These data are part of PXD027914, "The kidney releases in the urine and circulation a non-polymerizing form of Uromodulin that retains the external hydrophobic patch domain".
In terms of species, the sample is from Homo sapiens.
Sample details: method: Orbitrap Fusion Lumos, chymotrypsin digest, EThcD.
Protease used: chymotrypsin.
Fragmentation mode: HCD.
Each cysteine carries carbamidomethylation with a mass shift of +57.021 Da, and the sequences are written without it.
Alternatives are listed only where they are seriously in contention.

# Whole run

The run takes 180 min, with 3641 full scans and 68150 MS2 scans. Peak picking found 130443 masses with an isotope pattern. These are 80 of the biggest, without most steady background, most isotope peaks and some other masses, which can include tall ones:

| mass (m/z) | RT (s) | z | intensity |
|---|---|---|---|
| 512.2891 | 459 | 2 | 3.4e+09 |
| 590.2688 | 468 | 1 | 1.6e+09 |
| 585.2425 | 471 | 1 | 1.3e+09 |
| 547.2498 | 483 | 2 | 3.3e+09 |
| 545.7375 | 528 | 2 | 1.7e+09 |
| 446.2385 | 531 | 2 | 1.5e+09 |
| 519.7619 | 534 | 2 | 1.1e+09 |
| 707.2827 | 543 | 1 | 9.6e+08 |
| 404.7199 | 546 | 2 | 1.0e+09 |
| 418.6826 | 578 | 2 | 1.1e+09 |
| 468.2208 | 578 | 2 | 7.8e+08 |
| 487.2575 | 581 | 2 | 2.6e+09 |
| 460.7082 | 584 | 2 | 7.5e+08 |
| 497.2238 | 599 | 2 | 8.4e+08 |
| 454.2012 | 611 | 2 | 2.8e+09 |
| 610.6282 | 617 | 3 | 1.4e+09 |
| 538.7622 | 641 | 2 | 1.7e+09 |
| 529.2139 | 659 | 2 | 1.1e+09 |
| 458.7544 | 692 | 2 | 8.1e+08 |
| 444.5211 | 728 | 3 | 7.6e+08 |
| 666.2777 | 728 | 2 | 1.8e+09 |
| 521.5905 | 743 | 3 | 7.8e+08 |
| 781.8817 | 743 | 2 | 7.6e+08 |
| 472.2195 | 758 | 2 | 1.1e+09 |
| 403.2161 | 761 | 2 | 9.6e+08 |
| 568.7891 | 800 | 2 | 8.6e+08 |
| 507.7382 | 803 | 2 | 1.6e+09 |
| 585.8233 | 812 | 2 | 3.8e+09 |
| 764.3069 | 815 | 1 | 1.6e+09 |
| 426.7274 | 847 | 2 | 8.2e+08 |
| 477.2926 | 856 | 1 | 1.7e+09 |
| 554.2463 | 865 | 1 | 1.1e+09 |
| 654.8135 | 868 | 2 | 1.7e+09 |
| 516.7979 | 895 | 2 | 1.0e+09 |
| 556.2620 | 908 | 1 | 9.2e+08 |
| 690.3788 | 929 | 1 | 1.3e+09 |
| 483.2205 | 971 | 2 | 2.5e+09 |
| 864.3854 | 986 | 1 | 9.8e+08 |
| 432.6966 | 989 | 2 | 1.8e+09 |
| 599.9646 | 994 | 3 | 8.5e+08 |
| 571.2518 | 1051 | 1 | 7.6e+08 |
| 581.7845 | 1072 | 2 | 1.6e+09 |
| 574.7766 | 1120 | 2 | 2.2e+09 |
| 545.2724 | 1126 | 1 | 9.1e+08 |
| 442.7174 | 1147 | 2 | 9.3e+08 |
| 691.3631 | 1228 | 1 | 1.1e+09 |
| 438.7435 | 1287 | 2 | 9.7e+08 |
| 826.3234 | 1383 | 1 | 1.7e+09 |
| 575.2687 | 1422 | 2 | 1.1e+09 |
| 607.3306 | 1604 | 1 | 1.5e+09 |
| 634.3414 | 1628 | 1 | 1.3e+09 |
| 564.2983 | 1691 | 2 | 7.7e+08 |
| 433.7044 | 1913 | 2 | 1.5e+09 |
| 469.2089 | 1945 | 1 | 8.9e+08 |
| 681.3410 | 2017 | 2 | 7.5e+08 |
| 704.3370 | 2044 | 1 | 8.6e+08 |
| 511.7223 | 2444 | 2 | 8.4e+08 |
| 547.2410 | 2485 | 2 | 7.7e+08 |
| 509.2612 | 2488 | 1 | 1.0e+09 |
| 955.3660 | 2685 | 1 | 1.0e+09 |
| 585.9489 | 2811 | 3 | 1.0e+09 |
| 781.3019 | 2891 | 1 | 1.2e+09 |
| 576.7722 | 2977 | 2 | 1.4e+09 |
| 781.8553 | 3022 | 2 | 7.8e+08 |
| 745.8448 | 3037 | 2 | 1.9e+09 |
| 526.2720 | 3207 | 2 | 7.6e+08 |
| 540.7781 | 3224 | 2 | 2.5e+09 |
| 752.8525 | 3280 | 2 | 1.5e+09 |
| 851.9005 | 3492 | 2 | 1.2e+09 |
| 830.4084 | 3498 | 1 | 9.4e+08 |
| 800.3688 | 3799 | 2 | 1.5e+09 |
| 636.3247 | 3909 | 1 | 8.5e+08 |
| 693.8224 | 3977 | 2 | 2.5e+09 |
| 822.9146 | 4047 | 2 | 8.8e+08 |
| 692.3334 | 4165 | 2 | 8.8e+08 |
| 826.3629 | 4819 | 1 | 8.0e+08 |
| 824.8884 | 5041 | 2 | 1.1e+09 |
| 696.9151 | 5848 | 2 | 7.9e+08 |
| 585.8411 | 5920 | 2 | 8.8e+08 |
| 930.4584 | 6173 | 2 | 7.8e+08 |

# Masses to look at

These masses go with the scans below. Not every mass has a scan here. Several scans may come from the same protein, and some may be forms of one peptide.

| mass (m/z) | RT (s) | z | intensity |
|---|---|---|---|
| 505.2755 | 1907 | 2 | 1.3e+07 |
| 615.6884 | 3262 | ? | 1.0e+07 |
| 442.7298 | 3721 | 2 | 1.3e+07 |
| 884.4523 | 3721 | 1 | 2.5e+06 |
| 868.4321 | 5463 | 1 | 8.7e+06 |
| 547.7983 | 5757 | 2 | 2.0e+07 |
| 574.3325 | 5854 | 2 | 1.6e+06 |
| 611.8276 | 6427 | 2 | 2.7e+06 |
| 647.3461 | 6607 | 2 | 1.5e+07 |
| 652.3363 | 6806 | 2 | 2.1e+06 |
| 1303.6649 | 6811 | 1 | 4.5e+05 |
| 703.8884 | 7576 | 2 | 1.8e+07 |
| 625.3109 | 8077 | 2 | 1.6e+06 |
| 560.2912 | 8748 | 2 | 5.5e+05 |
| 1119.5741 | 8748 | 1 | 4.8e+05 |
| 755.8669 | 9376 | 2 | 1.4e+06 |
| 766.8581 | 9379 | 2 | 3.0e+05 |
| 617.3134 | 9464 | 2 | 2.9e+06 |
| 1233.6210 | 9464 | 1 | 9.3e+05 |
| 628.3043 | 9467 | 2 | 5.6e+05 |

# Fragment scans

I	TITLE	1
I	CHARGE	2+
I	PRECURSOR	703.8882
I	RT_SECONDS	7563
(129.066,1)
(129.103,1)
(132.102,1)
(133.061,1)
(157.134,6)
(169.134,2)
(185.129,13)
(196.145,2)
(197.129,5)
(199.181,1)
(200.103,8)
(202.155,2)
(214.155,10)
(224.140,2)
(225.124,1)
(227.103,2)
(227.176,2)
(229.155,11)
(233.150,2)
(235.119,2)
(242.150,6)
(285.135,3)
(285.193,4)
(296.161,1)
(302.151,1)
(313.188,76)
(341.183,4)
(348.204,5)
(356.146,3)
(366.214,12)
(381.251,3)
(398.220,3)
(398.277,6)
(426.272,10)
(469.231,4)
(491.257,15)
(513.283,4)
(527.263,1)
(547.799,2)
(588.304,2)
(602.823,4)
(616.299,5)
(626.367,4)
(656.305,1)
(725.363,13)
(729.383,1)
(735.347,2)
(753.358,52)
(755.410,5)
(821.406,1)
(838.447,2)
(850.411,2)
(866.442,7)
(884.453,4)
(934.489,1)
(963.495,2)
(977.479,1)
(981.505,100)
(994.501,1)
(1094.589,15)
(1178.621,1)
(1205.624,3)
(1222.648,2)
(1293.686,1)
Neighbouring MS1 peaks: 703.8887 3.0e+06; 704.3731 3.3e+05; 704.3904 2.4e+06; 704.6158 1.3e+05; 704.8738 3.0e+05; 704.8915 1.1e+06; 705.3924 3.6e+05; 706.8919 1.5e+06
Peak assignments: 981.505: y8+, 313.188: b3+, 753.358: internal PEELFH, 491.257: y8++, 1094.589: y9+, 185.129: b2+, 366.214: y3+, 229.155: y2+, 214.155: internal QL-CO, 426.272: b4+, 200.103: internal AQ, 866.442: y7-H2O+, 157.134: a2+, 242.150: internal QL, 398.277: a4+, 755.410: y6+, 616.299: internal PEELF, 348.204: y3-H2O+, 513.283: y4+, 626.367: y5+, 884.453: y7+, 602.823: y10-H2O++, 285.193: a3+, 469.231: internal LPEE, 356.146: internal PEE, 285.135: internal FH, 1205.624: y10-NH3+, 398.220: internal LFH, 547.799: y9++, 963.495: y8-H2O+, 227.103: internal PE, 235.119: internal HP, 1222.648: y10+, 527.263: internal ELFH, 296.161: b3-NH3+, 1178.621: b10+, 1293.686: y11+, 132.102: y1+
Top hit: LAQLPEELFHPL (confident)
From: Carboxypeptidase N subunit 2 (CPN2, P22792)

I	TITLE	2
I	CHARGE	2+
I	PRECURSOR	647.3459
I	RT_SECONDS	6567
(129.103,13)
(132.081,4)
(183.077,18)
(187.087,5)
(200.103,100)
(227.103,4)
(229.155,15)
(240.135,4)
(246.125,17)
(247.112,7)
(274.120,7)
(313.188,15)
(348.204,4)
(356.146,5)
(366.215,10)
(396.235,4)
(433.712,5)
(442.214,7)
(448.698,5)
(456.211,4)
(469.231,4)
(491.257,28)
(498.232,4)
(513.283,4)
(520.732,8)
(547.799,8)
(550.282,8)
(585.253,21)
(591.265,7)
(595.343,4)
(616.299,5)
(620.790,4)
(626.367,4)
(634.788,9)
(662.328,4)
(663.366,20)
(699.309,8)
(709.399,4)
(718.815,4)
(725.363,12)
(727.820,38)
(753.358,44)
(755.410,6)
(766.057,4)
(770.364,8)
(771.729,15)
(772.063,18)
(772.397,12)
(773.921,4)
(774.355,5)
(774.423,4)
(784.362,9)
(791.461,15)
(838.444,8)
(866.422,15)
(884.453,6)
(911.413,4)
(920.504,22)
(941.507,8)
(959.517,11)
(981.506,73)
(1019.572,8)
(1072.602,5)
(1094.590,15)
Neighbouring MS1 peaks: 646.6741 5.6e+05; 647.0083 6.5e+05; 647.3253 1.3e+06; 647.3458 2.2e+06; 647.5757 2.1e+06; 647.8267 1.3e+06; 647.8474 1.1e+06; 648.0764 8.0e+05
Against scan 1, the neutral mass is about 113.08 Da lighter. The peaks in common include scan 1's y4+, y5+, y6+, y7+, y8+, y8++, y9+ and y9++. Moved by the same mass: that scan's b3+ to 200.103 (b2+ here), b4+ to 313.188 (b3+ here).
Peak assignments: 200.103: b2+, 981.506: y8+, 753.358: internal PEELFH, 491.257: y8++, 183.077: b2-NH3+, 313.188: b3+, 229.155: y2+, 1094.590: y9+, 366.215: y3+, 547.799: y9++, 755.410: y6+, 884.453: y7+, 616.299: internal PEELF, 356.146: internal PEE, 348.204: y3-H2O+, 513.283: y4+, 469.231: internal LPEE, 626.367: y5+
Top hit: AQLPEELFHPL (confident)
From: Carboxypeptidase N subunit 2 (CPN2, P22792)

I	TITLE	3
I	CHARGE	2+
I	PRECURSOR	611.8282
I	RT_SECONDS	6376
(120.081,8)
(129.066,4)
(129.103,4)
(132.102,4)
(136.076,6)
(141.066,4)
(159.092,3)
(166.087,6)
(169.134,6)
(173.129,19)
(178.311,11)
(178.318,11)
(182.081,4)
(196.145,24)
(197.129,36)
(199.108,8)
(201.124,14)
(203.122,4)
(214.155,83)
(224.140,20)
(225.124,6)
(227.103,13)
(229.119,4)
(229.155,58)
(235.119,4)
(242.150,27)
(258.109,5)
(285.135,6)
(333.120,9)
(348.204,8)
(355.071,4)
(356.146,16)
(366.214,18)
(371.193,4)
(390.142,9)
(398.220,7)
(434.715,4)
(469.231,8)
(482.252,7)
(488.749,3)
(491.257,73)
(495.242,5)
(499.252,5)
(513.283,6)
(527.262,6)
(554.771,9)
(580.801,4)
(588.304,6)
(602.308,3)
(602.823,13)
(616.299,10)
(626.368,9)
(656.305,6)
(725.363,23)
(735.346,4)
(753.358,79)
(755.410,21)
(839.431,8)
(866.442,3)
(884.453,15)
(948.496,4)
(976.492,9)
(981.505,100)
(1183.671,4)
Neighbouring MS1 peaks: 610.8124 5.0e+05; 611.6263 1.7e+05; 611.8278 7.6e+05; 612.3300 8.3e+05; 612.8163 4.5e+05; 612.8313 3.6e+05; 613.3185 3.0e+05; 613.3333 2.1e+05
Against scan 2, this peptide measures about 71.04 Da lighter. The peaks in common include scan 2's y2+, y3+, y4+, y5+, y6+, y7+, y8+ and y8++. Shifted by that mass: that scan's b3+ to 242.150 (b2+ here).
Peak assignments: 981.505: y8+, 214.155: a2+, 753.358: internal PEELFH, 491.257: y8++, 229.155: y2+, 242.150: b2+, 755.410: y6+, 224.140: b2-H2O+, 366.214: y3+, 356.146: internal PEE, 884.453: y7+, 602.823: precursor-H2O++, 227.103: internal PE, 616.299: internal PEELF, 626.368: y5+, 976.492: b8-H2O+, 120.081: F immonium, 199.108: internal PE-CO, 348.204: y3-H2O+, 839.431: b7-H2O+, 469.231: internal LPEE, 482.252: y8-H2O++, 398.220: internal LFH, 513.283: y4+, 225.124: b2-NH3+, 285.135: internal FH, 527.262: internal ELFH, 132.102: y1+, 235.119: internal HP, 866.442: y7-H2O+, 488.749: b8-H2O++
Top hit: QLPEELFHPL (confident)
From: Carboxypeptidase N subunit 2 (CPN2, P22792)

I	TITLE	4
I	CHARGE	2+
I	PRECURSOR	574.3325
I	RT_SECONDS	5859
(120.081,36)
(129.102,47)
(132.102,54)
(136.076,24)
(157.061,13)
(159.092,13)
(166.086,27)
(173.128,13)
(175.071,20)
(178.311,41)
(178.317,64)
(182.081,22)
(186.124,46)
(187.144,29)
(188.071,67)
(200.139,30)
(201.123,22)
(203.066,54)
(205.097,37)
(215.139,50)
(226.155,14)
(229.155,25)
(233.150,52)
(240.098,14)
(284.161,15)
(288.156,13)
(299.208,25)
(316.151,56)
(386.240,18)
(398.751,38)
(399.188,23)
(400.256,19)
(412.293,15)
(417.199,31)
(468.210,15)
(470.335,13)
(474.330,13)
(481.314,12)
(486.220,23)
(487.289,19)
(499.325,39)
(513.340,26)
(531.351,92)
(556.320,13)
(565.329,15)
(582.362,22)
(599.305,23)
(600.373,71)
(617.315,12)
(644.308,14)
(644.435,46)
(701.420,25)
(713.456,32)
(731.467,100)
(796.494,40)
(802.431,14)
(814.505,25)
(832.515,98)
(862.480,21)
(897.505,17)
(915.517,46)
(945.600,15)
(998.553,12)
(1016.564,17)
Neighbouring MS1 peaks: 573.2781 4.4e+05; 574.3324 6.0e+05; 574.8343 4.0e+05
Peak assignments: 731.467: y7+, 832.515: y8+, 531.351: y5+, 316.151: b3+, 132.102: y1+, 203.066: b2+, 233.150: y2+, 215.139: y2-H2O+, 644.435: y6+, 915.517: b9+, 186.124: internal GK, 713.456: y7-H2O+, 417.199: b4+, 513.340: y5-H2O+, 299.208: internal LGK, 814.505: y8-H2O+, 399.188: b4-H2O+, 599.305: b6-H2O+, 486.220: b5-H2O+, 201.123: internal SL, 175.071: a2+, 400.256: internal GKLT, 386.240: internal SLGK, 897.505: b9-H2O+, 1016.564: b10+, 945.600: y9+, 565.329: precursor-H2O++, 412.293: internal LGKL, 802.431: b8+, 173.128: internal SL-CO, 288.156: a3+, 474.330: y4+, 998.553: b10-H2O+, 617.315: b6+
Top hit: SN(deam)LTSLGKLTL (probable)
From: Carboxypeptidase N subunit 2 (CPN2, P22792)

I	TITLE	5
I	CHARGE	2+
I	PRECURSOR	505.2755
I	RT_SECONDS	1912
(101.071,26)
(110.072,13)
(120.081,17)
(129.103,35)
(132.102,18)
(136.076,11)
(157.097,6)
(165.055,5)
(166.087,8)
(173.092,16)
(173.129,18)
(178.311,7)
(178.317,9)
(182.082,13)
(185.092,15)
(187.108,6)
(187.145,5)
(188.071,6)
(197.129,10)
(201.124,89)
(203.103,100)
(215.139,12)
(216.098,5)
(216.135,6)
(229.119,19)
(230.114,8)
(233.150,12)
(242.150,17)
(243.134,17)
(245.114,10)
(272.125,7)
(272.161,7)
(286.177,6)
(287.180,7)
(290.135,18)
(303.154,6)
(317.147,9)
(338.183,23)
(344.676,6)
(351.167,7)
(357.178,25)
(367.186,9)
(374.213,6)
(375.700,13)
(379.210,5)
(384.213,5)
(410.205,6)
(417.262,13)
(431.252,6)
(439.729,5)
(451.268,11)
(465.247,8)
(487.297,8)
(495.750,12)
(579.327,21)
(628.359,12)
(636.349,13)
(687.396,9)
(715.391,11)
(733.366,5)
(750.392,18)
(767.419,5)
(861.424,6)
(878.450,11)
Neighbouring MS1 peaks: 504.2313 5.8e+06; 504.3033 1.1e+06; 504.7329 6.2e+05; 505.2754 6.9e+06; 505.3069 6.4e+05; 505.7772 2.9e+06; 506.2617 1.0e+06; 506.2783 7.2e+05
Peak assignments: 201.124: b2+, 101.071: Q immonium, 357.178: y3-NH3+, 338.183: b3+, 579.327: b5+, 173.129: a2+, 750.392: b7+, 132.102: y1+, 242.150: y2-H2O+, 243.134: y2-NH3+, 636.349: b6+, 110.072: H immonium, 375.700: b7++, 451.268: b4+, 878.450: b8+, 367.186: b7-NH3++, 861.424: b8-NH3+, 439.729: b8++, 379.210: internal HLQ, 733.366: b7-NH3+
Top hit: SLHLQGNQL (confident)
From: Carboxypeptidase N subunit 2 (CPN2, P22792)

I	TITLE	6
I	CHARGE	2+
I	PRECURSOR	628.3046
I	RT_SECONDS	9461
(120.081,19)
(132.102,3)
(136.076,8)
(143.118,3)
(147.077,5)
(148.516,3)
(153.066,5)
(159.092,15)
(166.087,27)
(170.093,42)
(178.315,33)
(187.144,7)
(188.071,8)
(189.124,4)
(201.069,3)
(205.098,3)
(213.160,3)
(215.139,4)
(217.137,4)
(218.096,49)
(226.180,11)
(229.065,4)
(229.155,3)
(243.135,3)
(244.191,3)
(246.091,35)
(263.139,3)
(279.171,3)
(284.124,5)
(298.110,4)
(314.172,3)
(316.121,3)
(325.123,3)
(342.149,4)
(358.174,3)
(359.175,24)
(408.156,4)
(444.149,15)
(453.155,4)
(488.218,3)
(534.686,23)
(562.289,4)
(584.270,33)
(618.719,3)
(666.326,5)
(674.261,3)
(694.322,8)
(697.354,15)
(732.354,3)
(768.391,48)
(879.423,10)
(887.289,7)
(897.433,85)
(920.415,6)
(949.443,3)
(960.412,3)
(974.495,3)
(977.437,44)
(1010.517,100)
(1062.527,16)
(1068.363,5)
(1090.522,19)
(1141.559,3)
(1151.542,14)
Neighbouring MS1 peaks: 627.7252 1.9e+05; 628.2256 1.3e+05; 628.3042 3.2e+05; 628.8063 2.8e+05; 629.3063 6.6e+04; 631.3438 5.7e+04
Peak assignments: 1010.517: y9+, 897.433: y8+, 218.096: a2+, 768.391: y7+, 977.437: b9+, 246.091: b2+, 584.270: y5+, 166.087: y1+, 359.175: b3+, 120.081: F immonium, 1090.522: b10+, 1062.527: a10+, 697.354: y6+, 879.423: y8-H2O+, 920.415: b8+, 215.139: internal LE-CO, 342.149: b3-NH3+, 229.065: b2-NH3+, 960.412: b9-NH3+, 949.443: a9+, 243.135: internal LE, 488.218: b4+, 279.171: y2+, 1141.559: y10+, 314.172: internal LEA
Top hit: NMLEALPEGLF, carrying a sodium ion in place of a proton (+21.982 Da) at an undetermined site (probable)
From: Carboxypeptidase N subunit 2 (CPN2, P22792)

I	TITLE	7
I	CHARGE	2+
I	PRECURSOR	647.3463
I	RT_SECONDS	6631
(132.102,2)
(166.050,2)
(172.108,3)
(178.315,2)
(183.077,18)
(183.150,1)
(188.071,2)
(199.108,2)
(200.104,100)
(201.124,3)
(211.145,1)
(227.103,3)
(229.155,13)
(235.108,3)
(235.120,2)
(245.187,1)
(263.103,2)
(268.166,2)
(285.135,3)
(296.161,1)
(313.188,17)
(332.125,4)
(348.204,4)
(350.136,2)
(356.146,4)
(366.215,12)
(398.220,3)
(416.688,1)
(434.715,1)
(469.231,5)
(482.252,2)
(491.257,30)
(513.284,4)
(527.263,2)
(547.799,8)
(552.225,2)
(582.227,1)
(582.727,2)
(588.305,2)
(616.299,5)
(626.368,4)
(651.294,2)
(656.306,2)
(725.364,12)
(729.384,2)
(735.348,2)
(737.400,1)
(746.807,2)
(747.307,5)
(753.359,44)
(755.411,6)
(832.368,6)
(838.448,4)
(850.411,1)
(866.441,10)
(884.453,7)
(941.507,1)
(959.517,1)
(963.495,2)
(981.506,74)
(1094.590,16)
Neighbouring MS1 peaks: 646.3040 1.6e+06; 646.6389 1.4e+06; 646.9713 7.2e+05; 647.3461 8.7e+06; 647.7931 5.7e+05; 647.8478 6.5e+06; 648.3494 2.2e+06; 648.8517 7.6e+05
Same precursor as scan 2. Recurring here: that scan's y4+, y5+, y6+, y7+, y8+, y8++, y9+ and y9++.
Peak assignments: 200.104: b2+, 981.506: y8+, 753.359: internal PEELFH, 491.257: y8++, 183.077: b2-NH3+, 313.188: b3+, 1094.590: y9+, 229.155: y2+, 366.215: y3+, 866.441: y7-H2O+, 547.799: y9++, 884.453: y7+, 755.411: y6+, 616.299: internal PEELF, 469.231: internal LPEE, 513.284: y4+, 626.368: y5+, 356.146: internal PEE, 348.204: y3-H2O+, 227.103: internal PE, 285.135: internal FH, 398.220: internal LFH, 172.108: a2+, 651.294: b6-NH3+, 527.263: internal ELFH, 963.495: y8-H2O+, 482.252: y8-H2O++, 235.120: internal HP, 132.102: y1+, 199.108: internal PE-CO, 296.161: b3-NH3+, 211.145: y2-H2O+, 737.400: y6-H2O+
Top hit: AQLPEELFHPL (confident)
From: Carboxypeptidase N subunit 2 (CPN2, P22792)

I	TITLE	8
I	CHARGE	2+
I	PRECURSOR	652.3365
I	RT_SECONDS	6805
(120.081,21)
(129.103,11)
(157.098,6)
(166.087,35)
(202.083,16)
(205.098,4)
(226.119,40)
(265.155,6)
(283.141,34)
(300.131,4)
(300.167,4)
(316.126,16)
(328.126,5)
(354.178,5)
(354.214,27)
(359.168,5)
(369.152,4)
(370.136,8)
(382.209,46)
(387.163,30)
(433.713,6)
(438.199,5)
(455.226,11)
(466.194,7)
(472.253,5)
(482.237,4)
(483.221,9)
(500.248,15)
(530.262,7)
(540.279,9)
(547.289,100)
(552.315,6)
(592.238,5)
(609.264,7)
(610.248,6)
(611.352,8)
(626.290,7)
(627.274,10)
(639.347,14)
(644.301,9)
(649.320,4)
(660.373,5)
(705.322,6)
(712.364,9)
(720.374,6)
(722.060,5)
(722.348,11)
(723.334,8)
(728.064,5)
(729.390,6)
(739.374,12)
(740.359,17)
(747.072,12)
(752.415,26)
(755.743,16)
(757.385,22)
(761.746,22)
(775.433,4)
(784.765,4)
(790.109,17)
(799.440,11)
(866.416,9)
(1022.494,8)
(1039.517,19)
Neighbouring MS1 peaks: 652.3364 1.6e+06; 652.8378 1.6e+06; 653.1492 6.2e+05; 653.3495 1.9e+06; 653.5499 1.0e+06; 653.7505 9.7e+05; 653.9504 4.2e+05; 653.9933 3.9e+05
Peak assignments: 547.289: y5+, 382.209: internal PQGV, 226.119: internal PQ, 166.087: y1+, 283.141: internal PQG, 387.163: b4+, 757.385: b8+, 120.081: F immonium, 1039.517: b11+, 740.359: b8-NH3+, 316.126: b3+, 202.083: b2+, 500.248: b5+, 739.374: b8-H2O+, 129.103: internal GV-CO, 627.274: b7-NH3+, 483.221: b5-NH3+, 644.301: b7+, 1022.494: b11-NH3+, 370.136: b4-NH3+, 626.290: b7-H2O+, 530.262: y5-NH3+, 729.390: a8+, 265.155: y2+, 157.098: internal GV, 472.253: a5+, 359.168: a4+, 660.373: y6+, 482.237: b5-H2O+, 300.131: internal NNA, 369.152: b4-H2O+
Top hit: SNNALSGLPQGVF (confident)
From: Carboxypeptidase N subunit 2 (CPN2, P22792)

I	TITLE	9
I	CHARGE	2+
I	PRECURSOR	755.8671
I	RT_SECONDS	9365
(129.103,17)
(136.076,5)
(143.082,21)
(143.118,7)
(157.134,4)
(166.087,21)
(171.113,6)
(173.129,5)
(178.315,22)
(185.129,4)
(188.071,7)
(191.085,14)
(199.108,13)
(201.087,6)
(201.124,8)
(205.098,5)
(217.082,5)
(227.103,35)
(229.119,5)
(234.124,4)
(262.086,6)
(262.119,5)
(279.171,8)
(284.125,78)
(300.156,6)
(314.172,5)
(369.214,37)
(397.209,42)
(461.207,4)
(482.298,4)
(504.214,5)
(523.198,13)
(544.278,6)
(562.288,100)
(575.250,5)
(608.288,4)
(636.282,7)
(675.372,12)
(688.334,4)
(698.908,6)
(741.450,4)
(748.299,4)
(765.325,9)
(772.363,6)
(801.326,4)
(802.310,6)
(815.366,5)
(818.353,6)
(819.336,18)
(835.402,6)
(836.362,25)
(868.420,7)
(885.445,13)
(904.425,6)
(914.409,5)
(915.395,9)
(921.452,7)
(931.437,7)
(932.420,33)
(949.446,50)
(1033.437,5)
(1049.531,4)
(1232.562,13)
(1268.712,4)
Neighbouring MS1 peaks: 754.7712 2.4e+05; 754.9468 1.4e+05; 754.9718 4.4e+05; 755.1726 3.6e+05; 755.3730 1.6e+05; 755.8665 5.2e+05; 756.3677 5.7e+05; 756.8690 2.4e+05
Relative to scan 6, this peptide measures about 255.12 Da heavier. Shared peaks include that scan's y1+ and y2+. Shifted by that mass: that scan's b9+ to 1232.562 (b11+ here).
Peak assignments: 562.288: y5+, 284.125: internal PEG, 949.446: b8+, 397.209: internal LPEG, 227.103: internal PE, 932.420: b8-NH3+, 836.362: b7+, 166.087: y1+, 819.336: b7-NH3+, 1232.562: b11+, 885.445: b8-CH4SO+, 199.108: internal PE-CO, 523.198: b4+, 675.372: y6+, 765.325: b6+, 279.171: y2+, 931.437: b8-H2O+, 143.118: internal GL-CO, 636.282: b5+, 921.452: a8+, 544.278: y5-H2O+, 171.113: internal GL, 772.363: b7-CH4SO+, 201.087: internal EA, 300.156: internal EGL, 262.086: internal NM(ox), 818.353: b7-H2O+, 262.119: b2+, 314.172: internal LEA, 504.214: internal NM(ox)LE, 748.299: b6-NH3+, 461.207: internal M(ox)LEA, 185.129: internal AL, 608.288: a5+, 157.134: internal AL-CO, 234.124: a2+
Top hit: NFNM(ox)LEALPEGLF (confident)
From: Carboxypeptidase N subunit 2 (CPN2, P22792)

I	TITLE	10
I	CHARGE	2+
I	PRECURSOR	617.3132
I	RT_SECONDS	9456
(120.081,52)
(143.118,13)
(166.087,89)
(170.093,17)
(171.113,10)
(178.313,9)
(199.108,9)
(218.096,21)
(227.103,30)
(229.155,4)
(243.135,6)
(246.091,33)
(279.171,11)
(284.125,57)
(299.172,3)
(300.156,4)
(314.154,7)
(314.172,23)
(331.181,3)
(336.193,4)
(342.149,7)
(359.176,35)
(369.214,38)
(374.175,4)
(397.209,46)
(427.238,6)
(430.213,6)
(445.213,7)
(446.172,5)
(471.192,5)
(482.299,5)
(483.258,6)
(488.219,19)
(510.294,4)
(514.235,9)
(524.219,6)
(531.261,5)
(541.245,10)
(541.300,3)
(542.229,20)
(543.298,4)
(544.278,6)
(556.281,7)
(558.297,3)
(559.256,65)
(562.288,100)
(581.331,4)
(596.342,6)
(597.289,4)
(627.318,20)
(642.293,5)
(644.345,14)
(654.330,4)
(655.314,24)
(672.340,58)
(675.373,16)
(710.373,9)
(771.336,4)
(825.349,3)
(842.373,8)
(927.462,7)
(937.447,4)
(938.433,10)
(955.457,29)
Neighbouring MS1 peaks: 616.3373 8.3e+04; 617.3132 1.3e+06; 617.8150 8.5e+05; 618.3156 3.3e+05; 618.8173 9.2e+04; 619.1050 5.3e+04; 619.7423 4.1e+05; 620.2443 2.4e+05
Against scan 6, the neutral mass is about 21.98 Da lighter. Recurring here: scan 6's b2+, b3+, b4+, y1+ and y2+. Shifted by that mass: scan 6's b9+ to 955.457, y5+ to 562.288, y6+ to 675.373.
Peak assignments: 562.288: y5+, 166.087: y1+, 559.256: b5+, 672.340: b6+, 284.125: internal PEG, 120.081: F immonium, 397.209: internal LPEG, 359.176: b3+, 246.091: b2+, 227.103: internal PE, 955.457: b9+, 655.314: b6-NH3+, 314.172: internal LEA, 218.096: a2+, 542.229: b5-NH3+, 488.219: b4+, 675.373: y6+, 644.345: a6+, 143.118: internal GL-CO, 279.171: y2+, 541.245: b5-H2O+, 938.433: b9-NH3+, 171.113: internal GL, 199.108: internal PE-CO, 445.213: internal MLEA, 927.462: a9+, 342.149: b3-NH3+, 243.135: internal LE, 544.278: y5-H2O+, 531.261: a5+, 471.192: b4-NH3+, 300.156: internal EGL, 374.175: internal MLE, 937.447: b9-H2O+, 654.330: b6-H2O+, 336.193: y3+, 331.181: a3+
Top hit: NMLEALPEGLF (confident)
From: Carboxypeptidase N subunit 2 (CPN2, P22792)

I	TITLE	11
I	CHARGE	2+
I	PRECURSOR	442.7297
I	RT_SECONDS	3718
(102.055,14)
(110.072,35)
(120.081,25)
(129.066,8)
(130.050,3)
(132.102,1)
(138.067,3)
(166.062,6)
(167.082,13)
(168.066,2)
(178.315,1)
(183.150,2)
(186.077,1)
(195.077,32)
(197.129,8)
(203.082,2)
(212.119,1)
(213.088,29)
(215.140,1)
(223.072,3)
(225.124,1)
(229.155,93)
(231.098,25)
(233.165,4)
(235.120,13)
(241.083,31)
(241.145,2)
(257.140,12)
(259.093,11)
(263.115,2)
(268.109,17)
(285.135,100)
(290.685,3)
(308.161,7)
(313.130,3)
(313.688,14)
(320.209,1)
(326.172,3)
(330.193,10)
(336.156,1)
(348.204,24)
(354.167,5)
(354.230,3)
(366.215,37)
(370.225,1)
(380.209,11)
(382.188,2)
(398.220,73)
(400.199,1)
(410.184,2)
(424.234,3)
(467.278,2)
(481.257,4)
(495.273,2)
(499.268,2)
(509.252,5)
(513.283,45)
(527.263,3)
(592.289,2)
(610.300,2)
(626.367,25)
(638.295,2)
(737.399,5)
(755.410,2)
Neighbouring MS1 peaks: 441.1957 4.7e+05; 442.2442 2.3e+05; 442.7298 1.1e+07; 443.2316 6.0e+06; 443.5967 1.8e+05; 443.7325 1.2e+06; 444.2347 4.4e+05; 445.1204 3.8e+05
Against scan 3, this peptide measures about 338.20 Da lighter. Recurring here: scan 3's y1+, y2+, y3+, y4+, y5+ and y6+.
Peak assignments: 285.135: internal FH, 229.155: y2+, 398.220: internal LFH, 513.283: y4+, 366.215: y3+, 110.072: H immonium, 241.083: b2-H2O+, 231.098: a2+, 626.367: y5+, 120.081: F immonium, 348.204: y3-H2O+, 313.688: y5++, 102.055: a1+, 235.120: internal HP, 257.140: internal FH-CO, 259.093: b2+, 737.399: y6-H2O+, 354.167: b3-H2O+, 527.263: internal ELFH, 755.410: y6+, 382.188: internal FHP, 495.273: y4-H2O+, 638.295: b5-H2O+, 132.102: y1+
Top hit: EELFHPL (confident)
From: Carboxypeptidase N subunit 2 (CPN2, P22792) (or a close relative)

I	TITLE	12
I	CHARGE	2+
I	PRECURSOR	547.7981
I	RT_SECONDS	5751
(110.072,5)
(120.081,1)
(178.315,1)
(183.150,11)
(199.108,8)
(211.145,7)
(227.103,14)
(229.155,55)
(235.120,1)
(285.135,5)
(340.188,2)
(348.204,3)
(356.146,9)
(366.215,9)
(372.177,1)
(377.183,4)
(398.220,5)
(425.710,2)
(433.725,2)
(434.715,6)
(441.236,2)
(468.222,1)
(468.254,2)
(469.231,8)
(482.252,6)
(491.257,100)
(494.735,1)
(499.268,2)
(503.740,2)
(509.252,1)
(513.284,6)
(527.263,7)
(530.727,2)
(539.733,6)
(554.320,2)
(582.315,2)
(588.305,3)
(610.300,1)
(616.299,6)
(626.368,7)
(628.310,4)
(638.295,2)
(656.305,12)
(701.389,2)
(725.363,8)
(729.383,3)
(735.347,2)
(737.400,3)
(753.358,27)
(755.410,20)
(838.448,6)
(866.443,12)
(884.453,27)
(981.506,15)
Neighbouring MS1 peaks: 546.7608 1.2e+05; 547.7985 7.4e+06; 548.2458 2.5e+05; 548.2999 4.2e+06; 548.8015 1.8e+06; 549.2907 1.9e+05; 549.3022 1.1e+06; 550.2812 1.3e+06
Relative to scan 3, the neutral mass is about 128.06 Da lighter. Recurring here: scan 3's y2+, y3+, y4+, y5+, y6+, y7+, y8+ and y8++.
Peak assignments: 491.257: y8++, 229.155: y2+, 753.358: internal PEELFH, 884.453: y7+, 755.410: y6+, 981.506: y8+, 227.103: internal PE, 866.443: b7+, 183.150: a2+, 366.215: y3+, 356.146: internal PEE, 199.108: internal PE-CO, 469.231: b4+, 211.145: b2+, 626.368: y5+, 527.263: internal ELFH, 616.299: internal PEELF, 482.252: b8++, 513.284: y4+, 838.448: a7+, 110.072: H immonium, 398.220: internal LFH, 285.135: internal FH, 348.204: y3-H2O+, 737.400: y6-H2O+, 729.383: b6+, 340.188: b3+, 433.725: b7++, 441.236: a4+, 582.315: b5+, 701.389: a6+, 554.320: a5+, 235.120: internal HP, 120.081: F immonium, 372.177: internal EEL
Top hit: LPEELFHPL (confident)
From: Carboxypeptidase N subunit 2 (CPN2, P22792)

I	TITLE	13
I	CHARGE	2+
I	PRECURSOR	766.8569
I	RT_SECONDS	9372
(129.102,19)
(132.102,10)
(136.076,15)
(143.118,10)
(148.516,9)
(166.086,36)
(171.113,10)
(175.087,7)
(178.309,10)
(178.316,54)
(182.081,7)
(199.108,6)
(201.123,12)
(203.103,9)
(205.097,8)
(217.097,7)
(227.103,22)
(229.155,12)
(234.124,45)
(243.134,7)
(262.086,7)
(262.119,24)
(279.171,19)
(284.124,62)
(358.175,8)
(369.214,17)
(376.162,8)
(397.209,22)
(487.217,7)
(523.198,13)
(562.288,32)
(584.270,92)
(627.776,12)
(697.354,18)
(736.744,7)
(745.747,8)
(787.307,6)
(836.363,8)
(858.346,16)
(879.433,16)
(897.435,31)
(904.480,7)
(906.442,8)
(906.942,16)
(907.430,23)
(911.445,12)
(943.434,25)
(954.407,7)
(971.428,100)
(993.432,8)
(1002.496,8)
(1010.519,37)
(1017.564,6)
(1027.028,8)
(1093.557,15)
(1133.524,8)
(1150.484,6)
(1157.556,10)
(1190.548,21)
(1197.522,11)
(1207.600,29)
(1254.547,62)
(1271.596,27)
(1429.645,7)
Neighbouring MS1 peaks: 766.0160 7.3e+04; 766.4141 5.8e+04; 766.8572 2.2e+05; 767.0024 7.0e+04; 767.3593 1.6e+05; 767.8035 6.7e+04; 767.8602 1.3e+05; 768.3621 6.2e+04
Relative to scan 9, this peptide measures about 21.98 Da heavier. Recurring here: scan 9's b2+, b4+, b7+, y1+ and y2+. Moved by the same mass: that scan's b11+ to 1254.547, y5+ to 584.270, y6+ to 697.354.
Peak assignments: 584.270: y5+, 1254.547: b11+, 234.124: a2+, 1010.519: y9+, 166.086: y1+, 897.435: y8+, 1207.600: y11-CH4SO+, 1271.596: y11+, 262.119: b2+, 1190.548: b11-CH4SO+, 279.171: y2+, 697.354: y6+, 1093.557: y10-CH4SO+, 523.198: b4+, 1197.522: b10+, 1157.556: y10+, 376.162: b3+, 1133.524: b10-CH4SO+, 836.363: b7+, 487.217: y4+
Top hit: NFNM(ox)LEALPEGLF, carrying a sodium ion in place of a proton (+21.982 Da) at an undetermined site (probable)
From: Carboxypeptidase N subunit 2 (CPN2, P22792)

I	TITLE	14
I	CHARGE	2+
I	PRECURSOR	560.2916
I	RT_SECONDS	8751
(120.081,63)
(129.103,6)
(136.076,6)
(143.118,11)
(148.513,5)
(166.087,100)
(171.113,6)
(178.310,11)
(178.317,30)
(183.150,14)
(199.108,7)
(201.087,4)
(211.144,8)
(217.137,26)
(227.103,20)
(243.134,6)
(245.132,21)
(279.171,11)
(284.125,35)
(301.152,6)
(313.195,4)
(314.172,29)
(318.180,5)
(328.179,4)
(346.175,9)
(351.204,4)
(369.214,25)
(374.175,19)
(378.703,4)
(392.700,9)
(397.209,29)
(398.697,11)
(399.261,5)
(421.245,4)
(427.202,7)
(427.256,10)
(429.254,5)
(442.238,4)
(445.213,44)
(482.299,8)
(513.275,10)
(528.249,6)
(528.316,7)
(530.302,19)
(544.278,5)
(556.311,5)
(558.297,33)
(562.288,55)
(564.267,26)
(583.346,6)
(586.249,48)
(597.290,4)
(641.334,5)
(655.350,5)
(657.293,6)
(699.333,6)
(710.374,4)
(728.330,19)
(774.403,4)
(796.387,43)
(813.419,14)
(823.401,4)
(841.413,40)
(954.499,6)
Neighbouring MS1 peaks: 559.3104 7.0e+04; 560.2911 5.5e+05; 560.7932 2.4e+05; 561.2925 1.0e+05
Relative to scan 10, this peptide measures about 114.04 Da lighter. Shared peaks include that scan's y1+, y2+ and y5+. Shifted by that mass: that scan's b3+ to 245.132 (b2+ here), b4+ to 374.175 (b3+ here), b5+ to 445.213 (b4+ here), b6+ to 558.297 (b5+ here), b9+ to 841.413 (b8+ here).
Peak assignments: 166.087: y1+, 120.081: F immonium, 562.288: y5+, 445.213: b4+, 841.413: b8+, 284.125: internal PEG, 558.297: b5+, 397.209: internal LPEG, 314.172: internal LEA, 217.137: a2+, 245.132: b2+, 227.103: internal PE, 530.302: a5+, 374.175: b3+, 183.150: internal LP-CO, 813.419: a8+, 279.171: y2+, 143.118: internal GL-CO, 427.256: internal LEAL, 211.144: internal LP, 199.108: internal PE-CO, 427.202: b4-H2O+, 171.113: internal GL, 954.499: b9+, 243.134: internal LE, 544.278: y5-H2O+, 318.180: y3-H2O+, 655.350: b6+, 201.087: internal EA, 823.401: b8-H2O+
Top hit: MLEALPEGLF (confident)
From: Carboxypeptidase N subunit 2 (CPN2, P22792)

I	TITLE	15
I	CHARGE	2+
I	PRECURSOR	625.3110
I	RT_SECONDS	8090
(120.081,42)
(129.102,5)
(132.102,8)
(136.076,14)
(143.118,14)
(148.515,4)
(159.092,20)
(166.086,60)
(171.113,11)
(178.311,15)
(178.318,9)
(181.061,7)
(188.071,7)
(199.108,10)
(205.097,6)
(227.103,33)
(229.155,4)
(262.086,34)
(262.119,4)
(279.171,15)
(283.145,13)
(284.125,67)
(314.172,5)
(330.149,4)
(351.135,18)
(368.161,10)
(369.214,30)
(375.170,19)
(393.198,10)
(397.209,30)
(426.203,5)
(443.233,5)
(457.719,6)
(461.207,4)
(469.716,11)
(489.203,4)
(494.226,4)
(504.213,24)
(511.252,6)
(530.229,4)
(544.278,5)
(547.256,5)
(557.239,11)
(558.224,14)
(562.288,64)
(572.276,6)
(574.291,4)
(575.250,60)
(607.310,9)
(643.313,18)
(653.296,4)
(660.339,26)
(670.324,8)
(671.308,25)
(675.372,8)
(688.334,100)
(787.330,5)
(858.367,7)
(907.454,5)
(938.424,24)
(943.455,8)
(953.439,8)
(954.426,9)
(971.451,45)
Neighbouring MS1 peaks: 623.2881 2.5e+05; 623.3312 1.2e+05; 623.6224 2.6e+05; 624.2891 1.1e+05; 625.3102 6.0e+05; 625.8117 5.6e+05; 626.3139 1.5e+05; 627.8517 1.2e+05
Relative to scan 10, this peptide measures about 16.00 Da heavier. The peaks in common include that scan's y1+, y2+, y5+ and y6+. Shifted by that mass: scan 10's b2+ to 262.086, b3+ to 375.170, b4+ to 504.213, b5+ to 575.250, b6+ to 688.334.
Peak assignments: 688.334: b6+, 284.125: internal PEG, 562.288: y5+, 575.250: b5+, 166.086: y1+, 971.451: b9+, 120.081: F immonium, 262.086: b2+, 227.103: internal PE, 397.209: internal LPEG, 660.339: a6+, 671.308: b6-NH3+, 504.213: b4+, 375.170: b3+, 279.171: y2+, 558.224: b5-NH3+, 143.118: internal GL-CO, 557.239: b5-H2O+, 171.113: internal GL, 199.108: internal PE-CO, 954.426: b9-NH3+, 943.455: a9+, 675.372: y6+, 670.324: b6-H2O+, 953.439: b9-H2O+, 511.252: b5-CH4SO+, 544.278: y5-H2O+, 314.172: internal LEA, 907.454: b9-CH4SO+, 547.256: a5+, 461.207: internal M(ox)LEA
Top hit: NM(ox)LEALPEGLF (confident)
From: Carboxypeptidase N subunit 2 (CPN2, P22792)

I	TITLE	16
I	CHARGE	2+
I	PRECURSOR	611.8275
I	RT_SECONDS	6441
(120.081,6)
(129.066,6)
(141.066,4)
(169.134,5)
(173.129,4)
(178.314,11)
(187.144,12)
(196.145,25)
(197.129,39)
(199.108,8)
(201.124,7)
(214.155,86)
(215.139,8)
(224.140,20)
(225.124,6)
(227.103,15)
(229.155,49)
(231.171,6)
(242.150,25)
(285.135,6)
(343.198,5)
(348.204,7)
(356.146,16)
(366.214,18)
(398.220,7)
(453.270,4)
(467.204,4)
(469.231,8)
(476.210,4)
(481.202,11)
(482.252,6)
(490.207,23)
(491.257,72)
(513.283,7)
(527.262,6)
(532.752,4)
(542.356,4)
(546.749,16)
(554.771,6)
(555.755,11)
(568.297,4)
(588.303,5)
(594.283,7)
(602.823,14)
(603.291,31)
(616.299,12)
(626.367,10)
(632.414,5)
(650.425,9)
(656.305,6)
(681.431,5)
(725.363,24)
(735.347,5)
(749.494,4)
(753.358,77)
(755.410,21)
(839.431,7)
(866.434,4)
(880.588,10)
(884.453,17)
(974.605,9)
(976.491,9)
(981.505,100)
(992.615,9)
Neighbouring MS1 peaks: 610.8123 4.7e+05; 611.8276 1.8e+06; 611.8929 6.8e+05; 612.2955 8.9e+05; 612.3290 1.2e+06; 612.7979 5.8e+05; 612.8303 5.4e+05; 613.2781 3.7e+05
Same precursor as scan 3. The peaks in common include scan 3's y2+, y3+, y4+, y5+, y6+, y7+, y8+ and y8++.
Peak assignments: 981.505: y8+, 214.155: a2+, 753.358: internal PEELFH, 491.257: y8++, 229.155: y2+, 242.150: b2+, 755.410: y6+, 224.140: b2-H2O+, 366.214: y3+, 884.453: y7+, 356.146: internal PEE, 227.103: internal PE, 602.823: precursor-H2O++, 616.299: internal PEELF, 626.367: y5+, 976.491: b8-H2O+, 469.231: internal LPEE, 199.108: internal PE-CO, 348.204: y3-H2O+, 513.283: y4+, 839.431: b7-H2O+, 398.220: internal LFH, 225.124: b2-NH3+, 285.135: internal FH, 120.081: F immonium, 482.252: y8-H2O++, 527.262: internal ELFH, 866.434: y7-H2O+
Top hit: QLPEELFHPL (confident)
From: Carboxypeptidase N subunit 2 (CPN2, P22792)

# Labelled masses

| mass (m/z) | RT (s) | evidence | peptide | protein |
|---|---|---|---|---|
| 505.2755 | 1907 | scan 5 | SLHLQGNQL | CPN2 |
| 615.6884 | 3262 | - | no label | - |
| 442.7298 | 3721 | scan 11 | EELFHPL | CPN2 (or a close relative) |
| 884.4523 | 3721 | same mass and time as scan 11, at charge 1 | EELFHPL | CPN2 (or a close relative) |
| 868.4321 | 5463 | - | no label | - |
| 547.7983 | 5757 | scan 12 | LPEELFHPL | CPN2 |
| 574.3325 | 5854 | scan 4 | SN(deam)LTSLGKLTL | CPN2 |
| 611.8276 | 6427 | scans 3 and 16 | QLPEELFHPL | CPN2 |
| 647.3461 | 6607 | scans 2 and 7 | AQLPEELFHPL | CPN2 |
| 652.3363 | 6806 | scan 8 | SNNALSGLPQGVF | CPN2 |
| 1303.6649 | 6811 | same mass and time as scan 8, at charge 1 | SNNALSGLPQGVF | CPN2 |
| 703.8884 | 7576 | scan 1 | LAQLPEELFHPL | CPN2 |
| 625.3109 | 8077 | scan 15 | NM(ox)LEALPEGLF | CPN2 |
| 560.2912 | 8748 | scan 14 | MLEALPEGLF | CPN2 |
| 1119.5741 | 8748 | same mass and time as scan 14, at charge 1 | MLEALPEGLF | CPN2 |
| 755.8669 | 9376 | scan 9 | NFNM(ox)LEALPEGLF | CPN2 |
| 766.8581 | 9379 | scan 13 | NFNM(ox)LEALPEGLF + a sodium ion in place of a proton (+21.982 Da) (site open) | CPN2 |
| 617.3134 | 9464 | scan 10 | NMLEALPEGLF | CPN2 |
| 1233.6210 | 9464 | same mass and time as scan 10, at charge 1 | NMLEALPEGLF | CPN2 |
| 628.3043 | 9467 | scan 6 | NMLEALPEGLF with a sodium ion in place of a proton (+21.982 Da) (unlocalised) | CPN2 |

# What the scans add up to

- Scans 1, 2, 3, 4, 5, 6, 7, 8, 9, 10, 11, 12, 13, 14, 15 and 16: 11 peptides of Carboxypeptidase N subunit 2 (CPN2, P22792). These scans cover residues 118-141, 149-157, 181-192 and 201-213 of its 545 residues. 1 of the peptides could also come from a close relative.